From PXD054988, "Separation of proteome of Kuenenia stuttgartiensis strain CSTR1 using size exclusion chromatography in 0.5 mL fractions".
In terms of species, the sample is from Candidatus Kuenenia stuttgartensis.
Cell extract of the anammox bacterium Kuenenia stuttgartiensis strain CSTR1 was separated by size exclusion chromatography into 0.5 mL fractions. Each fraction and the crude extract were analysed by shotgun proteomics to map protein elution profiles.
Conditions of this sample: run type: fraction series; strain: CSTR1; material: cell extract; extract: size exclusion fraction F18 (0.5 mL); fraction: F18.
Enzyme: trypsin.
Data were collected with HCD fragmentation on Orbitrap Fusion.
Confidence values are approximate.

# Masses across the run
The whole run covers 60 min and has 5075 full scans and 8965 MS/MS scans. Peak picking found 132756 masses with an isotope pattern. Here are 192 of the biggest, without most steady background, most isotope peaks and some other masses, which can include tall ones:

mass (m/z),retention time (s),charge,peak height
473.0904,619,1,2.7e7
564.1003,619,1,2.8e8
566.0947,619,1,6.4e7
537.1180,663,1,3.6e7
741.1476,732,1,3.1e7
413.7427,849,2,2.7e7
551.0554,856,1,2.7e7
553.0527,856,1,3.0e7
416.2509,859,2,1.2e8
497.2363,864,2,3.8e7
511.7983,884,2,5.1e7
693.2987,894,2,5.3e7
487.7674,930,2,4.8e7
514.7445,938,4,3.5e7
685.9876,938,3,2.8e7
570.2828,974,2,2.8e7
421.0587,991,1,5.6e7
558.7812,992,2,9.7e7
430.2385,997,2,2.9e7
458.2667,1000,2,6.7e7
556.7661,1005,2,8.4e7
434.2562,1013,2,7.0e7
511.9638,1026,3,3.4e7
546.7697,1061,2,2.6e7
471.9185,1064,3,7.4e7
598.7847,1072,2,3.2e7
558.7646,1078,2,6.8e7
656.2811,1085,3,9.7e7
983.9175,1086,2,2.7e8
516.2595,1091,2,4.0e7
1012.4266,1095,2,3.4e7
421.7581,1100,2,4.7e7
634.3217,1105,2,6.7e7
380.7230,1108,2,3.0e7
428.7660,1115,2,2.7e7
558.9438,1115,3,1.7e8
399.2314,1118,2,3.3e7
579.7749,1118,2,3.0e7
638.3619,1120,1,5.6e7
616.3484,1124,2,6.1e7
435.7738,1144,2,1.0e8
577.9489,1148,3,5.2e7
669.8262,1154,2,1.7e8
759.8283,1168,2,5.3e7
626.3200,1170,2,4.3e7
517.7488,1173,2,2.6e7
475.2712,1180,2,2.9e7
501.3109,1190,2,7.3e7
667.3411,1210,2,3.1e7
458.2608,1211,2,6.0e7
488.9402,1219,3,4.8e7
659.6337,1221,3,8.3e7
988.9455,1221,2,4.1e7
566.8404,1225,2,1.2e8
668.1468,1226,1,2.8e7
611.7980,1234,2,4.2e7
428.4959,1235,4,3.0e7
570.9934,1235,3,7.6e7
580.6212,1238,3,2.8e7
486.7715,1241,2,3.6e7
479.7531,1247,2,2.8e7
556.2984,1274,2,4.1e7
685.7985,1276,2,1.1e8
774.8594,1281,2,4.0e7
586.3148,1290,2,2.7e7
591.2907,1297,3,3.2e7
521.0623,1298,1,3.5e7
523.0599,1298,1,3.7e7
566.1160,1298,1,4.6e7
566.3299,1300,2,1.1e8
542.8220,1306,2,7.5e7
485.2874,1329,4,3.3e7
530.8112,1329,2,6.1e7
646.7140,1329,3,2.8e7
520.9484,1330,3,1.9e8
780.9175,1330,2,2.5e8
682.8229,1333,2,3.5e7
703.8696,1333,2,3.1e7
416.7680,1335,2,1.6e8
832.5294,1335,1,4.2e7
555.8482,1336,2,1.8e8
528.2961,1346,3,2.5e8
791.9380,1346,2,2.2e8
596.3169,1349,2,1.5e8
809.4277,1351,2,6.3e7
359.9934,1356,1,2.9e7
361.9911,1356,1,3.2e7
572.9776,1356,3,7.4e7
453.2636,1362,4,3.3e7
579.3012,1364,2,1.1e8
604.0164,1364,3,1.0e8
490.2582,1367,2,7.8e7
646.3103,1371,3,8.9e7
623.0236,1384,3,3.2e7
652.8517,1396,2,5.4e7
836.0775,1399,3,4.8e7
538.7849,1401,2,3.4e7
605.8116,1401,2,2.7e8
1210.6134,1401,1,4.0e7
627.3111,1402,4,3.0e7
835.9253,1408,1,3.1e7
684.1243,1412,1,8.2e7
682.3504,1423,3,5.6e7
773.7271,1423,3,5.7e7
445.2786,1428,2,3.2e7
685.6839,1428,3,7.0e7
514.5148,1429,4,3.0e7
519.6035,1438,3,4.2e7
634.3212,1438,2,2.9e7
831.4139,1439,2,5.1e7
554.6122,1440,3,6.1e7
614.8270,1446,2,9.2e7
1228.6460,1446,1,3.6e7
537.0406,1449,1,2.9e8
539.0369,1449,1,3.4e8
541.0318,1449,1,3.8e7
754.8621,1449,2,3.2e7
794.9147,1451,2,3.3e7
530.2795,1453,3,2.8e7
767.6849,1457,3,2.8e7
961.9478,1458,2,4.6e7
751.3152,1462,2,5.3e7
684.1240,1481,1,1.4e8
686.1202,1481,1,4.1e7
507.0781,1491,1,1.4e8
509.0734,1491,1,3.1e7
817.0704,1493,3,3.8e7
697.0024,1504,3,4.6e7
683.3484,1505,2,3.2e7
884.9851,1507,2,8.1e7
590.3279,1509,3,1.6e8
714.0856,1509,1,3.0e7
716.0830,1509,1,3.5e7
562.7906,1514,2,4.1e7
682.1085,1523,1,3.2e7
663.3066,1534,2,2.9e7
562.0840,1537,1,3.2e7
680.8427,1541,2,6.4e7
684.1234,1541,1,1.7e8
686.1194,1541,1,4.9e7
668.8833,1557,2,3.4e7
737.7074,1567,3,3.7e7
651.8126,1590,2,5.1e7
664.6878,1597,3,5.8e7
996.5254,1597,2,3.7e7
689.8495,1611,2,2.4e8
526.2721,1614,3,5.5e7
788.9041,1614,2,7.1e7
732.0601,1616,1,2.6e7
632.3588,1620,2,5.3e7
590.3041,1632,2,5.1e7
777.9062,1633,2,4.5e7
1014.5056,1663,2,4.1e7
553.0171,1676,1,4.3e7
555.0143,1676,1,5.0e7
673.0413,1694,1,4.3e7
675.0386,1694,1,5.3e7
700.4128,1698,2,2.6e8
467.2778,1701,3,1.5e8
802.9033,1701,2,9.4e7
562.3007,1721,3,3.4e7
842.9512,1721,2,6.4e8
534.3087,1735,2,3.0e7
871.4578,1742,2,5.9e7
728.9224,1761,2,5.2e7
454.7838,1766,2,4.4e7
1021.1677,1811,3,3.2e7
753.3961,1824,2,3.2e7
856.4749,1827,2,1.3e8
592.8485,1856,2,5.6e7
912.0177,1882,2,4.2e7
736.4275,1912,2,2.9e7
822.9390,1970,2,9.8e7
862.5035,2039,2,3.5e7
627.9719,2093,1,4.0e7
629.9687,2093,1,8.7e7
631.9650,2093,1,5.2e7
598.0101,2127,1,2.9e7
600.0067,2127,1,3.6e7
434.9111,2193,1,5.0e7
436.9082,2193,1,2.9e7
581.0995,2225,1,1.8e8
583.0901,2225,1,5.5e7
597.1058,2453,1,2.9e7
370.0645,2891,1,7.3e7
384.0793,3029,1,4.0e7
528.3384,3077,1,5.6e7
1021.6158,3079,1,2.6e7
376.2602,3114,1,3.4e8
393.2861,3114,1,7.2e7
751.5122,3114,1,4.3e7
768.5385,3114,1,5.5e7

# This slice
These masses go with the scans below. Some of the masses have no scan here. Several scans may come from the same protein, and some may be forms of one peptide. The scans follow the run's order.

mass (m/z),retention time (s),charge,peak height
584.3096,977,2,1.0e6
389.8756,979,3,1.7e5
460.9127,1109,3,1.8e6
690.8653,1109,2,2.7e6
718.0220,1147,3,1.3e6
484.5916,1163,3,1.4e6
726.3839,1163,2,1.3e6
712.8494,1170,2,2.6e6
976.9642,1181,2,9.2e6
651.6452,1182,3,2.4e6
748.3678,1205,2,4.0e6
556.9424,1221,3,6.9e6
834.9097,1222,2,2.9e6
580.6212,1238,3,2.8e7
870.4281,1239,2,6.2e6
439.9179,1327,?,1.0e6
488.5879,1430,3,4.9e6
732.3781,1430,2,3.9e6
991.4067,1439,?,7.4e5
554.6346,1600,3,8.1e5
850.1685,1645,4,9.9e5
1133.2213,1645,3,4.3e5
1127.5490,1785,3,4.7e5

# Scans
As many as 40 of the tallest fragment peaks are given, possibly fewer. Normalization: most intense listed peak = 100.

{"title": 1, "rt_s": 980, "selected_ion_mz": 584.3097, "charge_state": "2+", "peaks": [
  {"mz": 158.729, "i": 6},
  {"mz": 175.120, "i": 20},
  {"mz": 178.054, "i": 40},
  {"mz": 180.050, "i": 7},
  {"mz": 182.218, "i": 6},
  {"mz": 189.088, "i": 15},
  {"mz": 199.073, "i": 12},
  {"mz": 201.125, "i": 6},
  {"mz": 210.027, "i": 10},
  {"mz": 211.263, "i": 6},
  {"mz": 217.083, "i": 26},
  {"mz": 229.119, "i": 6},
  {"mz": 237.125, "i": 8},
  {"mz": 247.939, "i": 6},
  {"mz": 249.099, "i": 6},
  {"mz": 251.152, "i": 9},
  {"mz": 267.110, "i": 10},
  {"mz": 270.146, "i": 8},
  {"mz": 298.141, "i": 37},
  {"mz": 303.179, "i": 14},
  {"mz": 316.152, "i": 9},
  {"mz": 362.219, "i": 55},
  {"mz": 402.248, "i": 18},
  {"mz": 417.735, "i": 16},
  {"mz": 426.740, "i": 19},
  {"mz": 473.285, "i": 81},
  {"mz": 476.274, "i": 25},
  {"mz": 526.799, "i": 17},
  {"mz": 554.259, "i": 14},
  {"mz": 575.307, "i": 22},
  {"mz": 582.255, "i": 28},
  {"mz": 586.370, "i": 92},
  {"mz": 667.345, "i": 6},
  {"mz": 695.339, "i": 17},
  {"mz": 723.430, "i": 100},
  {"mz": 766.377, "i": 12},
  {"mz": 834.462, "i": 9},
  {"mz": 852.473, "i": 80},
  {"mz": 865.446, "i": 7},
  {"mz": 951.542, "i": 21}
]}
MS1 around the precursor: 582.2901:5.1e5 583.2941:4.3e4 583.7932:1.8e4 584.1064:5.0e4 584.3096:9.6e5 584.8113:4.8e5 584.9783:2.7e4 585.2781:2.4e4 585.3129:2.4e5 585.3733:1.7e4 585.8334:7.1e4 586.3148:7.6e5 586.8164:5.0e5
Match: DTVEHLAVQR
Probability: 0.99
Ion assignments: y1+ = 175.120, a2+ = 189.088, b2-H2O+ = 199.073, internal TV = 201.125, b2+ = 217.083, internal VE = 229.119, internal EH-H2O = 249.099, internal HL = 251.152, internal EH = 267.110, b3-H2O+ = 298.141, y2+ = 303.179, b3+ = 316.152, y6++ = 362.219, y3+ = 402.248, y7-H2O++ = 417.735, y7++ = 426.740, y4+ = 473.285, y8++ = 476.274, y9++ = 526.799, a5+ = 554.259, parent-H2O++ = 575.307, b5+ = 582.255, y5+ = 586.370, a6+ = 667.345, b6+ = 695.339, y6+ = 723.430, b7+ = 766.377, y7-H2O+ = 834.462, y7+ = 852.473, b8+ = 865.446, y8+ = 951.542

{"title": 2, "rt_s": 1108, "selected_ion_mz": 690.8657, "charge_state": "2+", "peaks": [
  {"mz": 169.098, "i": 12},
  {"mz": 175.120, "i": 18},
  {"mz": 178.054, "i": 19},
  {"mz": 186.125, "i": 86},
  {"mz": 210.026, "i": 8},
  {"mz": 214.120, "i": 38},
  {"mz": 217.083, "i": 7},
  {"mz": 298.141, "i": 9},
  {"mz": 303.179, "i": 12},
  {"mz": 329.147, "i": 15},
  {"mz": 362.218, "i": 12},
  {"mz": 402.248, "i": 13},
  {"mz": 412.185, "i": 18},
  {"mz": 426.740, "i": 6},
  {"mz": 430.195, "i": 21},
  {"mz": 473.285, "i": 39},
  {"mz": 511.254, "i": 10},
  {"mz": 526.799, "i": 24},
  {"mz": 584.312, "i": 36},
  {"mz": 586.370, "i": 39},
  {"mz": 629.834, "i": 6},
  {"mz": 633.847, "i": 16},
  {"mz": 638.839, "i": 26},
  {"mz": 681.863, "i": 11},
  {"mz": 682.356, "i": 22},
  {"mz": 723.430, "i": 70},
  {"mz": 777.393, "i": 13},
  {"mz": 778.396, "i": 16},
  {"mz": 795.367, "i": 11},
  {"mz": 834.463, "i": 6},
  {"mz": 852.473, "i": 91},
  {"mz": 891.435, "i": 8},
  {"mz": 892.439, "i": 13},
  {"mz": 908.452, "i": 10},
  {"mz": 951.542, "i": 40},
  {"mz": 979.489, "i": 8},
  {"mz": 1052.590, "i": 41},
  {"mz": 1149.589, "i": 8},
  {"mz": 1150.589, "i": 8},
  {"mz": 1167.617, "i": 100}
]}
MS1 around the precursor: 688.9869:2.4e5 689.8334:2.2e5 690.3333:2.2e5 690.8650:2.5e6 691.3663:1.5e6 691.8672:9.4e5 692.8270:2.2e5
Against scan 1, the neutral mass is about 213.11 Da heavier. Recurring here: that scan's y4+, y5+, y6+, y6++, y7+, y7++, y8+ and y9++. Shifted by that mass: scan 1's b2+ to 430.195 (b4+ here), b5+ to 795.367 (b7+ here), b6+ to 908.452 (b8+ here), b7+ to 979.489 (b9+ here).
Match: NVDTVEHLAVQR
Probability: 0.99
Ion assignments: y1+ = 175.120, a2+ = 186.125, b2+ = 214.120, internal DT = 217.083, y2+ = 303.179, b3+ = 329.147, y6++ = 362.218, y3+ = 402.248, b4-H2O+ = 412.185, y7++ = 426.740, b4+ = 430.195, y4+ = 473.285, b5-H2O+ = 511.254, y9++ = 526.799, y10++ = 584.312, y5+ = 586.370, y11++ = 633.847, parent-H2O++ = 681.863, parent-NH3++ = 682.356, y6+ = 723.430, b7+ = 795.367, y7-H2O+ = 834.463, y7+ = 852.473, b8+ = 908.452, y8+ = 951.542, b9+ = 979.489, y9+ = 1052.590, y10-NH3+ = 1150.589, y10+ = 1167.617

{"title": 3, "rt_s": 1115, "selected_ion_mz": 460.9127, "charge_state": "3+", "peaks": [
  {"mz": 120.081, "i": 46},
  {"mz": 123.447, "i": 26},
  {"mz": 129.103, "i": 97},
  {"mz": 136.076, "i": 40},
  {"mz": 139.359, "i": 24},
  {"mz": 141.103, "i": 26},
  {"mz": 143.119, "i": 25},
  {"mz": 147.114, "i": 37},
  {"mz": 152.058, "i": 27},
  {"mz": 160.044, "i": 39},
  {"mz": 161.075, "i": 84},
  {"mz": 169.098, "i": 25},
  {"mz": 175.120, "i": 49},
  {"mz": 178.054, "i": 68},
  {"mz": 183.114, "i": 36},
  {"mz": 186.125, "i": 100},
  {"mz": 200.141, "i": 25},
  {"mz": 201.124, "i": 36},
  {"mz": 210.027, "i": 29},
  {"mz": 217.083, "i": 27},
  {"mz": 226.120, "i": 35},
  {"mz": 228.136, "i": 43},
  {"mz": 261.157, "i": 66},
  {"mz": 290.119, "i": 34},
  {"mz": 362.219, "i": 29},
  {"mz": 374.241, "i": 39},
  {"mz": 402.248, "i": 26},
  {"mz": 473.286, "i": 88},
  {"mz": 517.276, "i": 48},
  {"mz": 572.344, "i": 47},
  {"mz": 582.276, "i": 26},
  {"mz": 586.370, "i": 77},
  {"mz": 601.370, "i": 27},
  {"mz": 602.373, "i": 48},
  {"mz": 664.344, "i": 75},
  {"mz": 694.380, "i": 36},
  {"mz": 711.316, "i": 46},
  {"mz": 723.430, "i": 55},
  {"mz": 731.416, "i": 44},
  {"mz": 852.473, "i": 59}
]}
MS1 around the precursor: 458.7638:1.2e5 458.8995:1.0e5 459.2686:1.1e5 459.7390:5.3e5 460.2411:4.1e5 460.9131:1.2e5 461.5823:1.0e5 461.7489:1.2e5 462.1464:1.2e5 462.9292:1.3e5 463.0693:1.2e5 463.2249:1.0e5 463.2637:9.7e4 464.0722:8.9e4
The same neutral mass as scan 2, at another charge and at about the same time. The peaks in common include scan 2's y1+, y3+, y4+, y5+, y6+, y6++ and y7+.
Match: NVDTVEHLAVQR
Probability: 0.99
Ion assignments: y1+ = 175.120, a2+ = 186.125, y6++ = 362.219, y3+ = 402.248, y4+ = 473.286, y5+ = 586.370, y6+ = 723.430, y7+ = 852.473

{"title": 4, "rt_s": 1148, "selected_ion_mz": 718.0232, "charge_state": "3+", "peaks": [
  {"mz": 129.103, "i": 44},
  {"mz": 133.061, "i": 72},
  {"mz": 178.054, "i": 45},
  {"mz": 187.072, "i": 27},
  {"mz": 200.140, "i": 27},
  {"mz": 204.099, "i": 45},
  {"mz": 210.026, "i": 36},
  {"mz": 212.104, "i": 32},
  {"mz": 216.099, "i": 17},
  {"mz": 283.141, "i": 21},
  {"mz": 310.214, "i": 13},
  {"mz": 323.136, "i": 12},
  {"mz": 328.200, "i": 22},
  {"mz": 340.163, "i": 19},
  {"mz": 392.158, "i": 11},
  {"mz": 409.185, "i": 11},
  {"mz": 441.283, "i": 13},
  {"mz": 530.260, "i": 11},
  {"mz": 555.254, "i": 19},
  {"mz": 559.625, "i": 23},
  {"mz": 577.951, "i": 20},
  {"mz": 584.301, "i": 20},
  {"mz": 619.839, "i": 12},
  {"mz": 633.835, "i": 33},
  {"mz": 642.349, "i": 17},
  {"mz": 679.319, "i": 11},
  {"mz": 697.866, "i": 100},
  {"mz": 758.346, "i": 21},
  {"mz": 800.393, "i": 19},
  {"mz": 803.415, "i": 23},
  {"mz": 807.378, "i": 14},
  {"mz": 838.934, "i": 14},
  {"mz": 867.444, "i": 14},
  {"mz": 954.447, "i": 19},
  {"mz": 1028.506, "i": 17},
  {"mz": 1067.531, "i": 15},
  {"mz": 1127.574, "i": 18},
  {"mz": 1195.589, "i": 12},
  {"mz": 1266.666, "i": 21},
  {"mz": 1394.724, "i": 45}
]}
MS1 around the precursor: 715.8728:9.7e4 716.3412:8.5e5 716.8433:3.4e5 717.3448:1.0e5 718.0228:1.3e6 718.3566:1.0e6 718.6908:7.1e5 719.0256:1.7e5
Match: AKQIFGAEHANVQPNAGSQAN
Probability: 0.99
Ion assignments: y1+ = 133.061, y2-NH3+ = 187.072, b2+ = 200.140, y2+ = 204.099, internal PN = 212.104, internal SQ = 216.099, internal PNA = 283.141, b3+ = 328.200, internal QPN = 340.163, internal AEHA = 409.185, b4+ = 441.283, internal PNAGSQ = 555.254, b11++ = 584.301, b12++ = 633.835, b13++ = 697.866, y8+ = 758.346, b15++ = 803.415, b16++ = 838.934, b17++ = 867.444, b12+ = 1266.666, b13+ = 1394.724

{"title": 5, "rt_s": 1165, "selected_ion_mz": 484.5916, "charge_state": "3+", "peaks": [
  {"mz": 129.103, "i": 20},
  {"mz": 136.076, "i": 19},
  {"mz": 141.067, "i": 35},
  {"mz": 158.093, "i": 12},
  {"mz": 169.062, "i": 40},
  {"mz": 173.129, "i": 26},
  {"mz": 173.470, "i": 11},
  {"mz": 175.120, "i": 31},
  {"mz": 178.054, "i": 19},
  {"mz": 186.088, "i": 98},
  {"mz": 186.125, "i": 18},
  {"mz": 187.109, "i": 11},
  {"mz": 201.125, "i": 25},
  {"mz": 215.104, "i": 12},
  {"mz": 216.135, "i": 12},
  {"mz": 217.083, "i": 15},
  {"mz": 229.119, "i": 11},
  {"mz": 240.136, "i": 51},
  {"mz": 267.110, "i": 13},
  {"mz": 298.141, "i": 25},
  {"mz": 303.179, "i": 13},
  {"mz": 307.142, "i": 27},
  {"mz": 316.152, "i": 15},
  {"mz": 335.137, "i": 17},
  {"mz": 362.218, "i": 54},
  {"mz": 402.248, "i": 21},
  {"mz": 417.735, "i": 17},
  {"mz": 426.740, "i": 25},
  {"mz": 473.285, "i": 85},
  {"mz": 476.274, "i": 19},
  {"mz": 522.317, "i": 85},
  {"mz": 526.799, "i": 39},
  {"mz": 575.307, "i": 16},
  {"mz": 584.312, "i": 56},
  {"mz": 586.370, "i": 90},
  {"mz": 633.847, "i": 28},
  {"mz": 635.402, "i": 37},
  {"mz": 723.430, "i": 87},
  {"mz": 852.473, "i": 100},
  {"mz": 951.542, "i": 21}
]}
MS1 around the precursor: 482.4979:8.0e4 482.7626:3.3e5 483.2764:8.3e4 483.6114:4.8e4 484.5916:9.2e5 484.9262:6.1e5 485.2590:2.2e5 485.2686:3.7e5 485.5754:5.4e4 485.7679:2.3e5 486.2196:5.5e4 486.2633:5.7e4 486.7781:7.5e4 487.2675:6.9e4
Compared with scan 2, the neutral mass is about 71.04 Da heavier. Recurring here: that scan's y6+, y6++, y7+, y7++, y8+, y9++, y10++ and y11++.
Match: ANVDTVEHLAVQR
Probability: 0.99
Ion assignments: a2+ = 158.093, b2-NH3+ = 169.062, internal TV-CO = 173.129, y1+ = 175.120, b2+ = 186.088, internal VD-CO = 187.109, internal TV = 201.125, internal VD = 215.104, internal DT = 217.083, internal VE = 229.119, internal EH = 267.110, internal VDT-H2O = 298.141, y2+ = 303.179, internal VDT = 316.152, y6++ = 362.218, y3+ = 402.248, y7-H2O++ = 417.735, y7++ = 426.740, y4+ = 473.285, y8++ = 476.274, y9++ = 526.799, b11++ = 575.307, y10++ = 584.312, y5+ = 586.370, y11++ = 633.847, y6+ = 723.430, y7+ = 852.473, y8+ = 951.542

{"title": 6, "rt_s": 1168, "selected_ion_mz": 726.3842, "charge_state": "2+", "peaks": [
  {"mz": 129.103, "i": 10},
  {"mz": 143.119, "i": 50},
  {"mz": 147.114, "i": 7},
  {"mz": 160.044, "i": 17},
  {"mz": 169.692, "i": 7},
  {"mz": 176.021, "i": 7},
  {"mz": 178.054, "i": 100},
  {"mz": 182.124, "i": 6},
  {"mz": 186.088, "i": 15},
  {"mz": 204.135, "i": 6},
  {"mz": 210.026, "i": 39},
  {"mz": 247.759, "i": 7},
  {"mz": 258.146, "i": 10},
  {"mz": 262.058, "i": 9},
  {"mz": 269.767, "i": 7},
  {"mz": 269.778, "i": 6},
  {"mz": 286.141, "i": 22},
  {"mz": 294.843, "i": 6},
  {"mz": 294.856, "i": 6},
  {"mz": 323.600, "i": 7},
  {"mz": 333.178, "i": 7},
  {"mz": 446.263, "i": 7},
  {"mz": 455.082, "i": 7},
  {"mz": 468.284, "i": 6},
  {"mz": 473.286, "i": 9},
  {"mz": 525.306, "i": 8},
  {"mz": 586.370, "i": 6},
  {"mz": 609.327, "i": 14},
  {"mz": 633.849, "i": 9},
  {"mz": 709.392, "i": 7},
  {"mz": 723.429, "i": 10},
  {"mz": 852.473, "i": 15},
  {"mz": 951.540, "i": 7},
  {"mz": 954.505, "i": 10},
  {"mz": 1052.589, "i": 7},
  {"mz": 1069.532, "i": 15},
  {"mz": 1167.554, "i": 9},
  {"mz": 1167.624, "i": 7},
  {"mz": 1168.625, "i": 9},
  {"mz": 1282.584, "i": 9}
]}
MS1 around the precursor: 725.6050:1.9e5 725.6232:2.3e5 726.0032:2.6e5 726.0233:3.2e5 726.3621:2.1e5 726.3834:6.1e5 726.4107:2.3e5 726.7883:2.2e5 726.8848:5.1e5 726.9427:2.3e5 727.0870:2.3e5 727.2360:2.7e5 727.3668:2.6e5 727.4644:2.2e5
Same neutral mass as scan 5, in a different charge state and at about the same time. The peaks in common include scan 5's b2+, y4+, y5+, y6+, y7+, y8+ and y11++.
Match: ANVDTVEHLAVQR
Probability: 0.99
Ion assignments: b2+ = 186.088, y4+ = 473.286, y5+ = 586.370, y11++ = 633.849, y6+ = 723.429, y7+ = 852.473, y8+ = 951.540, y9+ = 1052.589, y10+ = 1167.624, y10+ isotope = 1168.625

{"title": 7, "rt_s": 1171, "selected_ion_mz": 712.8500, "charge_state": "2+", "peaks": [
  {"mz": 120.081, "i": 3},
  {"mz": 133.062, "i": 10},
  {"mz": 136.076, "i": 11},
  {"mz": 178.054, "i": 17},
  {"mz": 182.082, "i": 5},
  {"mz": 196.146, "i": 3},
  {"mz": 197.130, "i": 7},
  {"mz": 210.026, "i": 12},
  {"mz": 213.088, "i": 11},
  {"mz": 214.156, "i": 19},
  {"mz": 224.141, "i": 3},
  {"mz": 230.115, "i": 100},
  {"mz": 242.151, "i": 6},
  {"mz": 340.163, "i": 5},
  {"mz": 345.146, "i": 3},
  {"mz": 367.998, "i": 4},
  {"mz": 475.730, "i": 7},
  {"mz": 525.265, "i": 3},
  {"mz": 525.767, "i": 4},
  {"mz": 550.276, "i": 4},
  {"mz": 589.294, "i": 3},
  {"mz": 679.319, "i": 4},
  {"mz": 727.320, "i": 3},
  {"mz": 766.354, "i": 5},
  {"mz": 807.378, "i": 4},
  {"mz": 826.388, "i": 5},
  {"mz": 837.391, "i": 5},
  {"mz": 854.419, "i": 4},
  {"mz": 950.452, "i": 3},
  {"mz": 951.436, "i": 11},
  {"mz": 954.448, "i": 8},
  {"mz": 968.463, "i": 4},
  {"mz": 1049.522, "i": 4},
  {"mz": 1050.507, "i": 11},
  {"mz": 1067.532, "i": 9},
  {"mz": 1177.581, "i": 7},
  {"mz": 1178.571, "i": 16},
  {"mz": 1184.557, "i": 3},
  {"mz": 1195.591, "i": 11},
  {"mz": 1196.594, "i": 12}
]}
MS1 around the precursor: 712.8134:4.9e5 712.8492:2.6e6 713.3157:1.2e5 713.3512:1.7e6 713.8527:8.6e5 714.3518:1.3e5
Match: QIFGAEHANVQPN
Probability: 0.99
Ion assignments: immonium F = 120.081, y1+ = 133.062, y2-NH3+ = 213.088, a2+ = 214.156, b2-H2O+ = 224.141, y2+ = 230.115, b2+ = 242.151, y3-H2O+ = 340.163, b9-H2O++ = 475.730, b10-H2O++ = 525.265, b10-H2O++ isotope = 525.767, b11-H2O++ = 589.294, b7-NH3+ = 766.354, b8-NH3+ = 837.391, b8+ = 854.419, b9-H2O+ = 950.452, b9-NH3+ = 951.436, b9+ = 968.463, b10-H2O+ = 1049.522, b10-NH3+ = 1050.507, b10+ = 1067.532, b11-H2O+ = 1177.581, b11-NH3+ = 1178.571, b11+ = 1195.591, b11+ isotope = 1196.594

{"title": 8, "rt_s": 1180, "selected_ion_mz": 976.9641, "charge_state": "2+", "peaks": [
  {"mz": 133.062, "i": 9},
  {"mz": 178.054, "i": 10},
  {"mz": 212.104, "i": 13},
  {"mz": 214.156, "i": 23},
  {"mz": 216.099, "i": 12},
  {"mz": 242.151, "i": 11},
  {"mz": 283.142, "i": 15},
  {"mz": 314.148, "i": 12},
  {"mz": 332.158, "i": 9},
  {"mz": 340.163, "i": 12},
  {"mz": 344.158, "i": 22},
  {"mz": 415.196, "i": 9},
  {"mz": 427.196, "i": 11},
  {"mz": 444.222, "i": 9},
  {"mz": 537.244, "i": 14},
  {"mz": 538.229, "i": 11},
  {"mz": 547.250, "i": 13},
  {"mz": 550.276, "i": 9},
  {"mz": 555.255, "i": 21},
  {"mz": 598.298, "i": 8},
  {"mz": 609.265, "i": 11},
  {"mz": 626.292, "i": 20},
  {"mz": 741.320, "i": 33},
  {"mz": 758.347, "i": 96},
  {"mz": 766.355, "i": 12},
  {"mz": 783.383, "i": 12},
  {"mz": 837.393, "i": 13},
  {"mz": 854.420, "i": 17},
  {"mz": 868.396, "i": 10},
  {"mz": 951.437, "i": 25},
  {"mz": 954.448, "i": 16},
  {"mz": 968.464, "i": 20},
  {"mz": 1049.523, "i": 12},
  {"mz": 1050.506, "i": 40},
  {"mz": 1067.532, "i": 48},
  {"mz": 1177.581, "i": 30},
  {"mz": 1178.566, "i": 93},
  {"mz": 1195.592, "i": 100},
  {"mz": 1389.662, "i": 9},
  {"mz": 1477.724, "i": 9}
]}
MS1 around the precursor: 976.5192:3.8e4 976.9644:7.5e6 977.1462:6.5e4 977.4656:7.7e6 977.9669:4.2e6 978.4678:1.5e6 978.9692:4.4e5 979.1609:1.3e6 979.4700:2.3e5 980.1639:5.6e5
Relative to scan 4, this peptide measures about 199.13 Da lighter. Shared peaks include scan 4's y1+ and y8+. Shifted by that mass, divided by the ion's charge: scan 4's b4+ to 242.151 (b2+ here), b12+ to 1067.532 (b10+ here), b13+ to 1195.592 (b11+ here), b13++ to 598.298 (b11++ here).
Match: QIFGAEHANVQPNAGSQAN
Probability: 0.99
Ion assignments: y1+ = 133.062, internal PN = 212.104, a2+ = 214.156, internal SQ = 216.099, b2+ = 242.151, internal PNA = 283.142, y3-H2O+ = 314.148, y3+ = 332.158, internal QPN = 340.163, internal AGSQ = 344.158, internal PNAGS = 427.196, y6+ = 547.250, internal PNAGSQ = 555.255, b11++ = 598.298, y8-NH3+ = 741.320, y8+ = 758.347, b7-NH3+ = 766.355, b7+ = 783.383, b8-NH3+ = 837.393, b8+ = 854.420, y9-H2O+ = 868.396, b9-NH3+ = 951.437, b9+ = 968.464, b10-H2O+ = 1049.523, b10-NH3+ = 1050.506, b10+ = 1067.532, b11-H2O+ = 1177.581, b11-NH3+ = 1178.566, b11+ = 1195.592, b13-NH3+ = 1389.662, b14+ = 1477.724

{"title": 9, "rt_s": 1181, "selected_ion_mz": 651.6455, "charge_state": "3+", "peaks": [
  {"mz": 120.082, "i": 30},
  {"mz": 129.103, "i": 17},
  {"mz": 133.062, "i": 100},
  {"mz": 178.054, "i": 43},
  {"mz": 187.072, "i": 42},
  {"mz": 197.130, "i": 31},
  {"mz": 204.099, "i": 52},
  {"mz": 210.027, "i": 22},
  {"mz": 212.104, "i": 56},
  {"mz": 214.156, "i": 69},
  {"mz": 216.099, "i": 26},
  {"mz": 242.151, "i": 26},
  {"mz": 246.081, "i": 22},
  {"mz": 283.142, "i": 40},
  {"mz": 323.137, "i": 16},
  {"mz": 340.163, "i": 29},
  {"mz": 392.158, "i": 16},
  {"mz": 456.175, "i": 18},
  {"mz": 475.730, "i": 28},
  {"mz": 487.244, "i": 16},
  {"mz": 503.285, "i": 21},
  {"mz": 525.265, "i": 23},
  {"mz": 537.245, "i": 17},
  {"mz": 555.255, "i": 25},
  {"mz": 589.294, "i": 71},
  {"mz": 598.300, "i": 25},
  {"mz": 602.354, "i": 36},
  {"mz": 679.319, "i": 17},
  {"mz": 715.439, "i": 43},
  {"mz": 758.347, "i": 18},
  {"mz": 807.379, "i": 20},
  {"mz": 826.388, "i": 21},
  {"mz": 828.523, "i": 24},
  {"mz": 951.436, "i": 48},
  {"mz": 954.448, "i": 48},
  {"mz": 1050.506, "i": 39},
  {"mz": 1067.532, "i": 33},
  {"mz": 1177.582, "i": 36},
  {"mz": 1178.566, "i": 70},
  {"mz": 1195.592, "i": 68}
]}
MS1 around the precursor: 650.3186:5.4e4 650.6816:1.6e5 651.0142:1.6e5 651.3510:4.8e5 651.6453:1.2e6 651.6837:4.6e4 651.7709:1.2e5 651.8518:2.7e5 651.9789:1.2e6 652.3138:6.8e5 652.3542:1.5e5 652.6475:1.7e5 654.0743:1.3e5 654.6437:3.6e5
Same neutral mass as scan 8, at another charge and at about the same time. The peaks in common include scan 8's b2+, b10+, b11+, b11++, y1+ and y8+.
Match: QIFGAEHANVQPNAGSQAN
Probability: 0.90
Ion assignments: immonium F = 120.082, y1+ = 133.062, y2-NH3+ = 187.072, y2+ = 204.099, internal PN = 212.104, a2+ = 214.156, internal SQ = 216.099, b2+ = 242.151, internal PNA = 283.142, internal QPN = 340.163, b9-H2O++ = 475.730, b10-H2O++ = 525.265, internal PNAGSQ = 555.255, b11-H2O++ = 589.294, b11++ = 598.300, y8+ = 758.347, b9-NH3+ = 951.436, b10-NH3+ = 1050.506, b10+ = 1067.532, b11-H2O+ = 1177.582, b11-NH3+ = 1178.566, b11+ = 1195.592

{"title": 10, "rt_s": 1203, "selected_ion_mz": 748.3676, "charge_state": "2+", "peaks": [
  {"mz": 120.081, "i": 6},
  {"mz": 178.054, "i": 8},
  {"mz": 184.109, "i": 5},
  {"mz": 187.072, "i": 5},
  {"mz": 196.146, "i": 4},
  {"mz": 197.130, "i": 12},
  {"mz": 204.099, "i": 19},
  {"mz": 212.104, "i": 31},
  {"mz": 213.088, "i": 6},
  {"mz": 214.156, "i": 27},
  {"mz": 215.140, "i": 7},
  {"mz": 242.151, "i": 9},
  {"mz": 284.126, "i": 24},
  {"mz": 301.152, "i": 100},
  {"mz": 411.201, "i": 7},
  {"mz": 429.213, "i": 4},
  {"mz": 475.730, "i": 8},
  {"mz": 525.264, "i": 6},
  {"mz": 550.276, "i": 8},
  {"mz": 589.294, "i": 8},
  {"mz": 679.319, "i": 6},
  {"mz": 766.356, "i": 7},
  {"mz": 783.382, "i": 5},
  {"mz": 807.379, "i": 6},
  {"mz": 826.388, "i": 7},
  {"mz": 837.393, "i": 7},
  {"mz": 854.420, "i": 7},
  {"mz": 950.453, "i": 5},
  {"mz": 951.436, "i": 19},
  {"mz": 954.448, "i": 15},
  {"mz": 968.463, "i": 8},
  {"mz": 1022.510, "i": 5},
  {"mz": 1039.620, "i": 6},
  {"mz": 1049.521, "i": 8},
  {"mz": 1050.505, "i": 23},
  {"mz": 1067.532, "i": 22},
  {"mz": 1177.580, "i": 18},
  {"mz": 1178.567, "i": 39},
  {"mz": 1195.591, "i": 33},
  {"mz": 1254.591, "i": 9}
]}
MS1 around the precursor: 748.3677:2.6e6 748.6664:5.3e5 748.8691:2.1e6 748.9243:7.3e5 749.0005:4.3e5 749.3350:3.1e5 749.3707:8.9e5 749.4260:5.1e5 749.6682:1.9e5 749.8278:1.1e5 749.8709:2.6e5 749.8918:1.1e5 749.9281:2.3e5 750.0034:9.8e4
Against scan 7, the neutral mass is about 71.04 Da heavier. Recurring here: that scan's b2+, b8+, b9+, b10+ and b11+. Moved by the same mass: scan 7's y1+ to 204.099 (y2+ here), y2+ to 301.152 (y3+ here).
Match: QIFGAEHANVQPNA
Probability: 0.99
Ion assignments: immonium F = 120.081, internal PN-CO = 184.109, y2-NH3+ = 187.072, y2+ = 204.099, internal PN = 212.104, a2+ = 214.156, b2+ = 242.151, y3-NH3+ = 284.126, y3+ = 301.152, y4-H2O+ = 411.201, y4+ = 429.213, b9-H2O++ = 475.730, b10-H2O++ = 525.264, b11-H2O++ = 589.294, b7-NH3+ = 766.356, b7+ = 783.382, b8-NH3+ = 837.393, b8+ = 854.420, b9-H2O+ = 950.453, b9-NH3+ = 951.436, b9+ = 968.463, b10-H2O+ = 1049.521, y10+ = 1050.505, b10+ = 1067.532, b11-H2O+ = 1177.580, b11-NH3+ = 1178.567, b11+ = 1195.591, y12+ = 1254.591

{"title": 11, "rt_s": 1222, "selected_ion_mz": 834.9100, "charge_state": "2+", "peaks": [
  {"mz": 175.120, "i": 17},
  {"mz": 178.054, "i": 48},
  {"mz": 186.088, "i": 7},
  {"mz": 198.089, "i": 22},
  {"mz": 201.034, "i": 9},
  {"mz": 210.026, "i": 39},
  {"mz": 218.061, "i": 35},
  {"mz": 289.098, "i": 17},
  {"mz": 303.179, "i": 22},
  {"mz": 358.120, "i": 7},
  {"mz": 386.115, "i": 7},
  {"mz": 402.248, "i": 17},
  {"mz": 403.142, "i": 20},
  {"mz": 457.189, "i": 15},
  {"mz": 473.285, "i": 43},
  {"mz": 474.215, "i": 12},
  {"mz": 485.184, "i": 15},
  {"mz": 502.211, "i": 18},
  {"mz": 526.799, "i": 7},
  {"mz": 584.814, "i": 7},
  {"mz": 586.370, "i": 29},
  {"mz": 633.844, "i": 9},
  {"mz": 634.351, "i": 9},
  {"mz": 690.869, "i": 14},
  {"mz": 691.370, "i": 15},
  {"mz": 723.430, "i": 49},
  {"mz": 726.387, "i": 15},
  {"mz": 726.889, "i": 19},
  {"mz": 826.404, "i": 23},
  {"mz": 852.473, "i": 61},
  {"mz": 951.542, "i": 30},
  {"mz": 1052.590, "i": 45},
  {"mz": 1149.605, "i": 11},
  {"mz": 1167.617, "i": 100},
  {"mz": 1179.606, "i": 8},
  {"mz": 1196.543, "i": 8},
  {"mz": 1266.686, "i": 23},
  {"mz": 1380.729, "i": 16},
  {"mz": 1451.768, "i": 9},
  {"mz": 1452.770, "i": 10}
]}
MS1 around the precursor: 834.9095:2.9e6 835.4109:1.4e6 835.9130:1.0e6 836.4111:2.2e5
Relative to scan 6, this peptide measures about 217.05 Da heavier. Shared peaks include that scan's y4+, y5+, y6+, y7+, y8+, y9+, y10+ and y11++. Moved by the same mass: scan 6's b2+ to 403.142 (b4+ here).
Match: GC(+57.02)ANVDTVEHLAVQR
Probability: 0.99
Ion assignments: y1+ = 175.120, internal AN = 186.088, b2+ = 218.061, b3+ = 289.098, y2+ = 303.179, b4-NH3+ = 386.115, y3+ = 402.248, b4+ = 403.142, y4+ = 473.285, a5+ = 474.215, b5-NH3+ = 485.184, b5+ = 502.211, y9++ = 526.799, y5+ = 586.370, y11++ = 633.844, y11++ isotope = 634.351, y12++ = 690.869, y12++ isotope = 691.370, y6+ = 723.430, y13++ = 726.387, y13++ isotope = 726.889, parent-NH3++ = 826.404, y7+ = 852.473, y8+ = 951.542, y9+ = 1052.590, y10-H2O+ = 1149.605, y10+ = 1167.617, b11+ = 1196.543, y11+ = 1266.686, y12+ = 1380.729, y13+ = 1451.768, y13+ isotope = 1452.770

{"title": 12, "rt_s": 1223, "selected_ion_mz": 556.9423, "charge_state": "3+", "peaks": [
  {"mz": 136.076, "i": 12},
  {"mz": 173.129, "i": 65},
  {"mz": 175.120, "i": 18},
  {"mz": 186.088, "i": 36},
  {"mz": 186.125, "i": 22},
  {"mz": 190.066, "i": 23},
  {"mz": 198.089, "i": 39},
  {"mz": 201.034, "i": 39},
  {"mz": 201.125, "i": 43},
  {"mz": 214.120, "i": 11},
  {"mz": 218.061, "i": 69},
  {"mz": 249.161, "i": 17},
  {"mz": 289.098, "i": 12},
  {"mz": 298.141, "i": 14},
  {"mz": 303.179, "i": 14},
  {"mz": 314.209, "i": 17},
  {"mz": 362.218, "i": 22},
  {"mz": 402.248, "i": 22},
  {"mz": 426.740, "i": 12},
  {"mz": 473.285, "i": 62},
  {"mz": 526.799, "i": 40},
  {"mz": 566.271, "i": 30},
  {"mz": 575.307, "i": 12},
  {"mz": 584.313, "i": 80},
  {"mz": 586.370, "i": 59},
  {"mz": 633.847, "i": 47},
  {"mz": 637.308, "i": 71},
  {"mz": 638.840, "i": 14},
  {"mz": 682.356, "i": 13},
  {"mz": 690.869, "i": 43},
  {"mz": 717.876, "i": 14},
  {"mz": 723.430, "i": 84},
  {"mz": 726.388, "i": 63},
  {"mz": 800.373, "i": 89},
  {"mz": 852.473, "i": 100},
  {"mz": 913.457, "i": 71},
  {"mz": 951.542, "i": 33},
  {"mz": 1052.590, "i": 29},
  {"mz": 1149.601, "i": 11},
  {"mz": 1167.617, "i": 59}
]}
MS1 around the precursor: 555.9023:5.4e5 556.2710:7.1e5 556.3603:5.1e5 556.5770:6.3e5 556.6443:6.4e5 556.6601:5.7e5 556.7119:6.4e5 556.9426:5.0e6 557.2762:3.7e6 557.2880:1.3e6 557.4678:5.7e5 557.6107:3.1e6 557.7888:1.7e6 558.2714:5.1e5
The same neutral mass as scan 11, at another charge and at about the same time. Recurring here: that scan's y7+, y8+, y9+, y9++, y10+, y11++, y12++ and y13++.
Match: GC(+57.02)ANVDTVEHLAVQR
Probability: 0.99
Ion assignments: internal TV-CO = 173.129, y1+ = 175.120, internal AN = 186.088, internal NV-CO = 186.125, a2+ = 190.066, internal TV = 201.125, internal NV = 214.120, b2+ = 218.061, b3+ = 289.098, y2+ = 303.179, y6++ = 362.218, y3+ = 402.248, y7++ = 426.740, y4+ = 473.285, y9++ = 526.799, y10-H2O++ = 575.307, y10++ = 584.313, y5+ = 586.370, y11++ = 633.847, y12-NH3++ = 682.356, y12++ = 690.869, y13-NH3++ = 717.876, y6+ = 723.430, y13++ = 726.388, y7+ = 852.473, y8+ = 951.542, y9+ = 1052.590, y10-H2O+ = 1149.601, y10+ = 1167.617

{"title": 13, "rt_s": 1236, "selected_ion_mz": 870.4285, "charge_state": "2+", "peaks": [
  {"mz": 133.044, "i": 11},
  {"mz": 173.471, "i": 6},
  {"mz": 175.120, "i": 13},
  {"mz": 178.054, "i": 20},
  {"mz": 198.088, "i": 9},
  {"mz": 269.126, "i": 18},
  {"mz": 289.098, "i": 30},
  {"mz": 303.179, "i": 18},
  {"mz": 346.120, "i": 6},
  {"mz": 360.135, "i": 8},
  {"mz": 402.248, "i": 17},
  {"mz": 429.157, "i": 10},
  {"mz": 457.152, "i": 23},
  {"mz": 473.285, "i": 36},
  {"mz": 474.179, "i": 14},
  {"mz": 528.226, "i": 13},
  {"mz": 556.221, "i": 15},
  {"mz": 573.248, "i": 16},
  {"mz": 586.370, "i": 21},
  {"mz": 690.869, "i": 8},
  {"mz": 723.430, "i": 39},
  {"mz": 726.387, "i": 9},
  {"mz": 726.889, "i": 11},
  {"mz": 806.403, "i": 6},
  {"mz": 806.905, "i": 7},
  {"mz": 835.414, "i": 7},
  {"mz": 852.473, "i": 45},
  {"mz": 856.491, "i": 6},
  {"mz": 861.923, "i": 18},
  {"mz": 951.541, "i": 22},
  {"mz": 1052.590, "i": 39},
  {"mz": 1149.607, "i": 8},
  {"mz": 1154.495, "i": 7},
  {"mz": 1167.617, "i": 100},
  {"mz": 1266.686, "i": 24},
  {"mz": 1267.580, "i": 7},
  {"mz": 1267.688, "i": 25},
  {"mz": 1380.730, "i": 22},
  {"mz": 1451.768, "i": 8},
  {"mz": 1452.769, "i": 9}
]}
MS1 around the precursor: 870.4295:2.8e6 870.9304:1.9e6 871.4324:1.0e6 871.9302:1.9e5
Against scan 11, this peptide measures about 71.04 Da heavier. Shared peaks include that scan's y8+, y9+, y10+, y11+, y12+, y12++, y13+ and y13++. Shifted by that mass: that scan's b2+ to 289.098 (b3+ here), b3+ to 360.135 (b4+ here), b4+ to 474.179 (b5+ here), b5+ to 573.248 (b6+ here), b11+ to 1267.580 (b12+ here).
Match: AGC(+57.02)ANVDTVEHLAVQR
Probability: 0.99
Ion assignments: immonium C(cam) = 133.044, y1+ = 175.120, b3+ = 289.098, y2+ = 303.179, internal C(+57.02)AN = 346.120, b4+ = 360.135, y3+ = 402.248, b5-NH3+ = 457.152, y4+ = 473.285, b5+ = 474.179, b6-NH3+ = 556.221, b6+ = 573.248, y5+ = 586.370, y12++ = 690.869, y6+ = 723.430, y13++ = 726.387, y13++ isotope = 726.889, y14++ = 806.403, y14++ isotope = 806.905, y7+ = 852.473, parent-NH3++ = 861.923, y8+ = 951.541, y9+ = 1052.590, y10-H2O+ = 1149.607, b11+ = 1154.495, y10+ = 1167.617, y11+ = 1266.686, b12+ = 1267.580, y11+ isotope = 1267.688, y12+ = 1380.730, y13+ = 1451.768, y13+ isotope = 1452.769

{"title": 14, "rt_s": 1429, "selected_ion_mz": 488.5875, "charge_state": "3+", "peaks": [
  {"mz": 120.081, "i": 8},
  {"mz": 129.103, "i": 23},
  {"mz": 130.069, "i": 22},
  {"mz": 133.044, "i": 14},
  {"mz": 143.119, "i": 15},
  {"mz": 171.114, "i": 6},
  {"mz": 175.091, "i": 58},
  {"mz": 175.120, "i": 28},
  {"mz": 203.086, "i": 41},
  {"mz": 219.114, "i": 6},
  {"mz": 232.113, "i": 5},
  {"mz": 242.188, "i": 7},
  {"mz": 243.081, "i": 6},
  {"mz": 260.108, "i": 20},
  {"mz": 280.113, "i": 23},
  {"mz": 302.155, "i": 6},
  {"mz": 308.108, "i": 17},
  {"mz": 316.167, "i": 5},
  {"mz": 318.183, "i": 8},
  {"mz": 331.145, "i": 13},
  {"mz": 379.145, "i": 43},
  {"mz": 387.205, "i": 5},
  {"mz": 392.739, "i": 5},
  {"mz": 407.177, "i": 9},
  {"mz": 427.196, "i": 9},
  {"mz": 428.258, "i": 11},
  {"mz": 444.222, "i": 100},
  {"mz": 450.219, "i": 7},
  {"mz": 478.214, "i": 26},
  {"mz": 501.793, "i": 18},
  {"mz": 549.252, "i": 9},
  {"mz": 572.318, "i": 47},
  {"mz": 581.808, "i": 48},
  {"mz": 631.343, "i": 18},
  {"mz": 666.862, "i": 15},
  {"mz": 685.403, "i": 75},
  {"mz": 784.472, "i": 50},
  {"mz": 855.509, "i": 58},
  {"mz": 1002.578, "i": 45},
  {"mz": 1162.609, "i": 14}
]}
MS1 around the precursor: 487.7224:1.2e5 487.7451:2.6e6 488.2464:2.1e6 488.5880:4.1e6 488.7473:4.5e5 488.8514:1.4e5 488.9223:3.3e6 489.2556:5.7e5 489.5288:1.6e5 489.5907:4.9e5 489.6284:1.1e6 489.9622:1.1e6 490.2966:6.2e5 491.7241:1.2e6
Match: MAVC(+57.02)FAVLKPGDR
Probability: 0.99
Ion assignments: immonium F = 120.081, immonium C(cam) = 133.044, internal AV-CO = 143.119, internal AV = 171.114, a2+ = 175.091, y1+ = 175.120, b2+ = 203.086, internal FA = 219.114, internal VC(+57.02)-CO = 232.113, internal LK = 242.188, internal VC(+57.02) = 260.108, internal C(+57.02)F-CO = 280.113, b3+ = 302.155, internal C(+57.02)F = 308.108, internal FAV = 318.183, internal AVC(+57.02) = 331.145, internal C(+57.02)FA = 379.145, y7++ = 392.739, internal VC(+57.02)F = 407.177, y4-NH3+ = 427.196, y8++ = 428.258, y4+ = 444.222, internal AVC(+57.02)F = 478.214, y9++ = 501.793, y5+ = 572.318, y10++ = 581.808, y11++ = 631.343, y12++ = 666.862, y6+ = 685.403, y7+ = 784.472, y8+ = 855.509, y9+ = 1002.578, y10+ = 1162.609

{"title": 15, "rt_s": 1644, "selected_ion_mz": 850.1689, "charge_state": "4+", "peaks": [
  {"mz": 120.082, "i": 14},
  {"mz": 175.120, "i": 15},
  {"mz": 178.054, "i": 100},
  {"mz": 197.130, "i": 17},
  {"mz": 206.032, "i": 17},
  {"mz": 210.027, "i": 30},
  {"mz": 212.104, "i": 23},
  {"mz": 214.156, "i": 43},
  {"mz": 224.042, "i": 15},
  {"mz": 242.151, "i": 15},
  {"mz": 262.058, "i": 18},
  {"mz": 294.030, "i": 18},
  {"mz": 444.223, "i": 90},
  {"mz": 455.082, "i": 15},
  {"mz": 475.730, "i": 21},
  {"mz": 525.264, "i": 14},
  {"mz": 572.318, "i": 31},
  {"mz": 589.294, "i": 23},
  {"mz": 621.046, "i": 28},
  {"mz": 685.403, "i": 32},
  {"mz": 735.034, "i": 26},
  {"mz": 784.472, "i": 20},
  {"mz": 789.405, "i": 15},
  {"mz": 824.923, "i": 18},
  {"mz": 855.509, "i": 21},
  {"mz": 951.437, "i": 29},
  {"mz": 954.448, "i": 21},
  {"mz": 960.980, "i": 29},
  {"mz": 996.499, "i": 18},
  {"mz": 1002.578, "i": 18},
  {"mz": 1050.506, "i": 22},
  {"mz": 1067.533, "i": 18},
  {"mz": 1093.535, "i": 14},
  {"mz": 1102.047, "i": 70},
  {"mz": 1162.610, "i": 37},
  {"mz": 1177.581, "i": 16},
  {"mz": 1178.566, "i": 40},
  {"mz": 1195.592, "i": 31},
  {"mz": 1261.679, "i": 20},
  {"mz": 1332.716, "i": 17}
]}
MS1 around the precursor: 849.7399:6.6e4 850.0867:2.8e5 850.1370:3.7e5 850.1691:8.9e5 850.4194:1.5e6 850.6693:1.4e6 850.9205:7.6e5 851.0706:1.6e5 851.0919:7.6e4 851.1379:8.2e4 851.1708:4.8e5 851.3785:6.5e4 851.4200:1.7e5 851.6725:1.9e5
Relative to scan 9, the neutral mass is about 1444.73 Da heavier. Shared peaks include that scan's b2+, b10+ and b11+.
Match: QIFGAEHANVQPNAGSQANMAVC(+57.02)FAVLKPGDR
Probability: 0.99
Ion assignments: immonium F = 120.082, y1+ = 175.120, internal PN = 212.104, a2+ = 214.156, b2+ = 242.151, y4+ = 444.223, b9-H2O++ = 475.730, b10-H2O++ = 525.264, y5+ = 572.318, b11-H2O++ = 589.294, y6+ = 685.403, y21+++ = 735.034, y7+ = 784.472, y14++ = 789.405, y15++ = 824.923, y8+ = 855.509, b9-NH3+ = 951.437, y18++ = 960.980, y19++ = 996.499, y9+ = 1002.578, b10-NH3+ = 1050.506, b10+ = 1067.533, y21-NH3++ = 1093.535, y21++ = 1102.047, y10+ = 1162.610, b11-H2O+ = 1177.581, b11-NH3+ = 1178.566, b11+ = 1195.592, y11+ = 1261.679, y12+ = 1332.716

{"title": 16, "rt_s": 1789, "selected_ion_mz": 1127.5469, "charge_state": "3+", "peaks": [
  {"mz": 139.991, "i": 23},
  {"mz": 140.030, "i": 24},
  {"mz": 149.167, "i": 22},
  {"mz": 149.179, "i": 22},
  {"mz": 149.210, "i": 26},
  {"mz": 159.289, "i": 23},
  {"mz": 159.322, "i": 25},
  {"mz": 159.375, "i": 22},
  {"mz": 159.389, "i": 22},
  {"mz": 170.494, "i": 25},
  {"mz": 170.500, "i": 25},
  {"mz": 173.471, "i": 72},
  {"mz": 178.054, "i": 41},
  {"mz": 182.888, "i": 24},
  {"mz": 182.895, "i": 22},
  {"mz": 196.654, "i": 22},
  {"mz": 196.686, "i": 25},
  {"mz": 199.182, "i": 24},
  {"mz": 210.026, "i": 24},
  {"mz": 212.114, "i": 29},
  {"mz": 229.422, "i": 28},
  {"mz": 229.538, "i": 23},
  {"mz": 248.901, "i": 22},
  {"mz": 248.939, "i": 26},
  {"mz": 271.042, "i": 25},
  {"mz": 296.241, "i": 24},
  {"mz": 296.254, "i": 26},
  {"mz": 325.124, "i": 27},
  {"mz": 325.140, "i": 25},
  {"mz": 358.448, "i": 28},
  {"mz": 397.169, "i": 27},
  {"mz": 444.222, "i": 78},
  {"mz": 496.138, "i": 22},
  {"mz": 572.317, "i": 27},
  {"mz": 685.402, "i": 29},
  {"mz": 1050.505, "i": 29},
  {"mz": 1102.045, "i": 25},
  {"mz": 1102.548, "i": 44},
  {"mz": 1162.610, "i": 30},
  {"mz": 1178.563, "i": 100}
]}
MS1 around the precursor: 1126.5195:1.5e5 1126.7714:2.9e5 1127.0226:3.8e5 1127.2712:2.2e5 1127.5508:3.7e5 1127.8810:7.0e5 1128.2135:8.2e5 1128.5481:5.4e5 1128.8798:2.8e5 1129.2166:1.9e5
Relative to scan 15, this peptide measures about 17.03 Da lighter. Recurring here: that scan's y4+, y5+, y6+, y10+ and y21++. Shifted by that mass: that scan's b10+ to 1050.505, b11+ to 1178.563.
Match: (-17.03)-QIFGAEHANVQPNAGSQANMAVC(+57.02)FAVLKPGDR
Probability: 0.60
Runners-up: another sequence or form, probability 0.40
Ion assignments: y4+ = 444.222, y5+ = 572.317, y6+ = 685.402, b10+ = 1050.505, y21++ = 1102.045, y21++ isotope = 1102.548, y10+ = 1162.610, b11+ = 1178.563

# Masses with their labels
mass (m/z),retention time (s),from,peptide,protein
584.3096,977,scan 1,DTVEHLAVQR,glyA
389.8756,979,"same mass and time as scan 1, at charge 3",DTVEHLAVQR,glyA
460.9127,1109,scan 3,NVDTVEHLAVQR,glyA
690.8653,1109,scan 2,NVDTVEHLAVQR,glyA
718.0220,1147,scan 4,AKQIFGAEHANVQPNAGSQAN,glyA
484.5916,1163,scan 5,ANVDTVEHLAVQR,glyA
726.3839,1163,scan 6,ANVDTVEHLAVQR,glyA
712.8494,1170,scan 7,QIFGAEHANVQPN,glyA
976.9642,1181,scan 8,QIFGAEHANVQPNAGSQAN,glyA
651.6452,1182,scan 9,QIFGAEHANVQPNAGSQAN,glyA
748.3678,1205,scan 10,QIFGAEHANVQPNA,glyA
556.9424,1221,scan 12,GC(+57.02)ANVDTVEHLAVQR,glyA
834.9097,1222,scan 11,GC(+57.02)ANVDTVEHLAVQR,glyA
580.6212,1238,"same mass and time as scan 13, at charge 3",AGC(+57.02)ANVDTVEHLAVQR,glyA
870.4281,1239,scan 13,AGC(+57.02)ANVDTVEHLAVQR,glyA
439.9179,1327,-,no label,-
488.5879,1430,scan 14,MAVC(+57.02)FAVLKPGDR,glyA
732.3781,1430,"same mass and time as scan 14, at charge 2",MAVC(+57.02)FAVLKPGDR,glyA
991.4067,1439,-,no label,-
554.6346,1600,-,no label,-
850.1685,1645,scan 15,QIFGAEHANVQPNAGSQANMAVC(+57.02)FAVLKPGDR,glyA
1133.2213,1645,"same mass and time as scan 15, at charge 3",QIFGAEHANVQPNAGSQANMAVC(+57.02)FAVLKPGDR,glyA
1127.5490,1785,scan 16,(-17.03)-QIFGAEHANVQPNAGSQANMAVC(+57.02)FAVLKPGDR (uncertain),"glyA, if the peptide is right"

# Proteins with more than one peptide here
- Scans 1, 2, 3, 4, 5, 6, 7, 8, 9, 10, 11, 12, 13, 14 and 15: 11 peptides of Serine hydroxymethyltransferase (glyA, A0A2C9CE24, Kuenenia stuttgartiensis). These scans cover residues 62-111 of its 419 residues. Scan 16 may belong here too.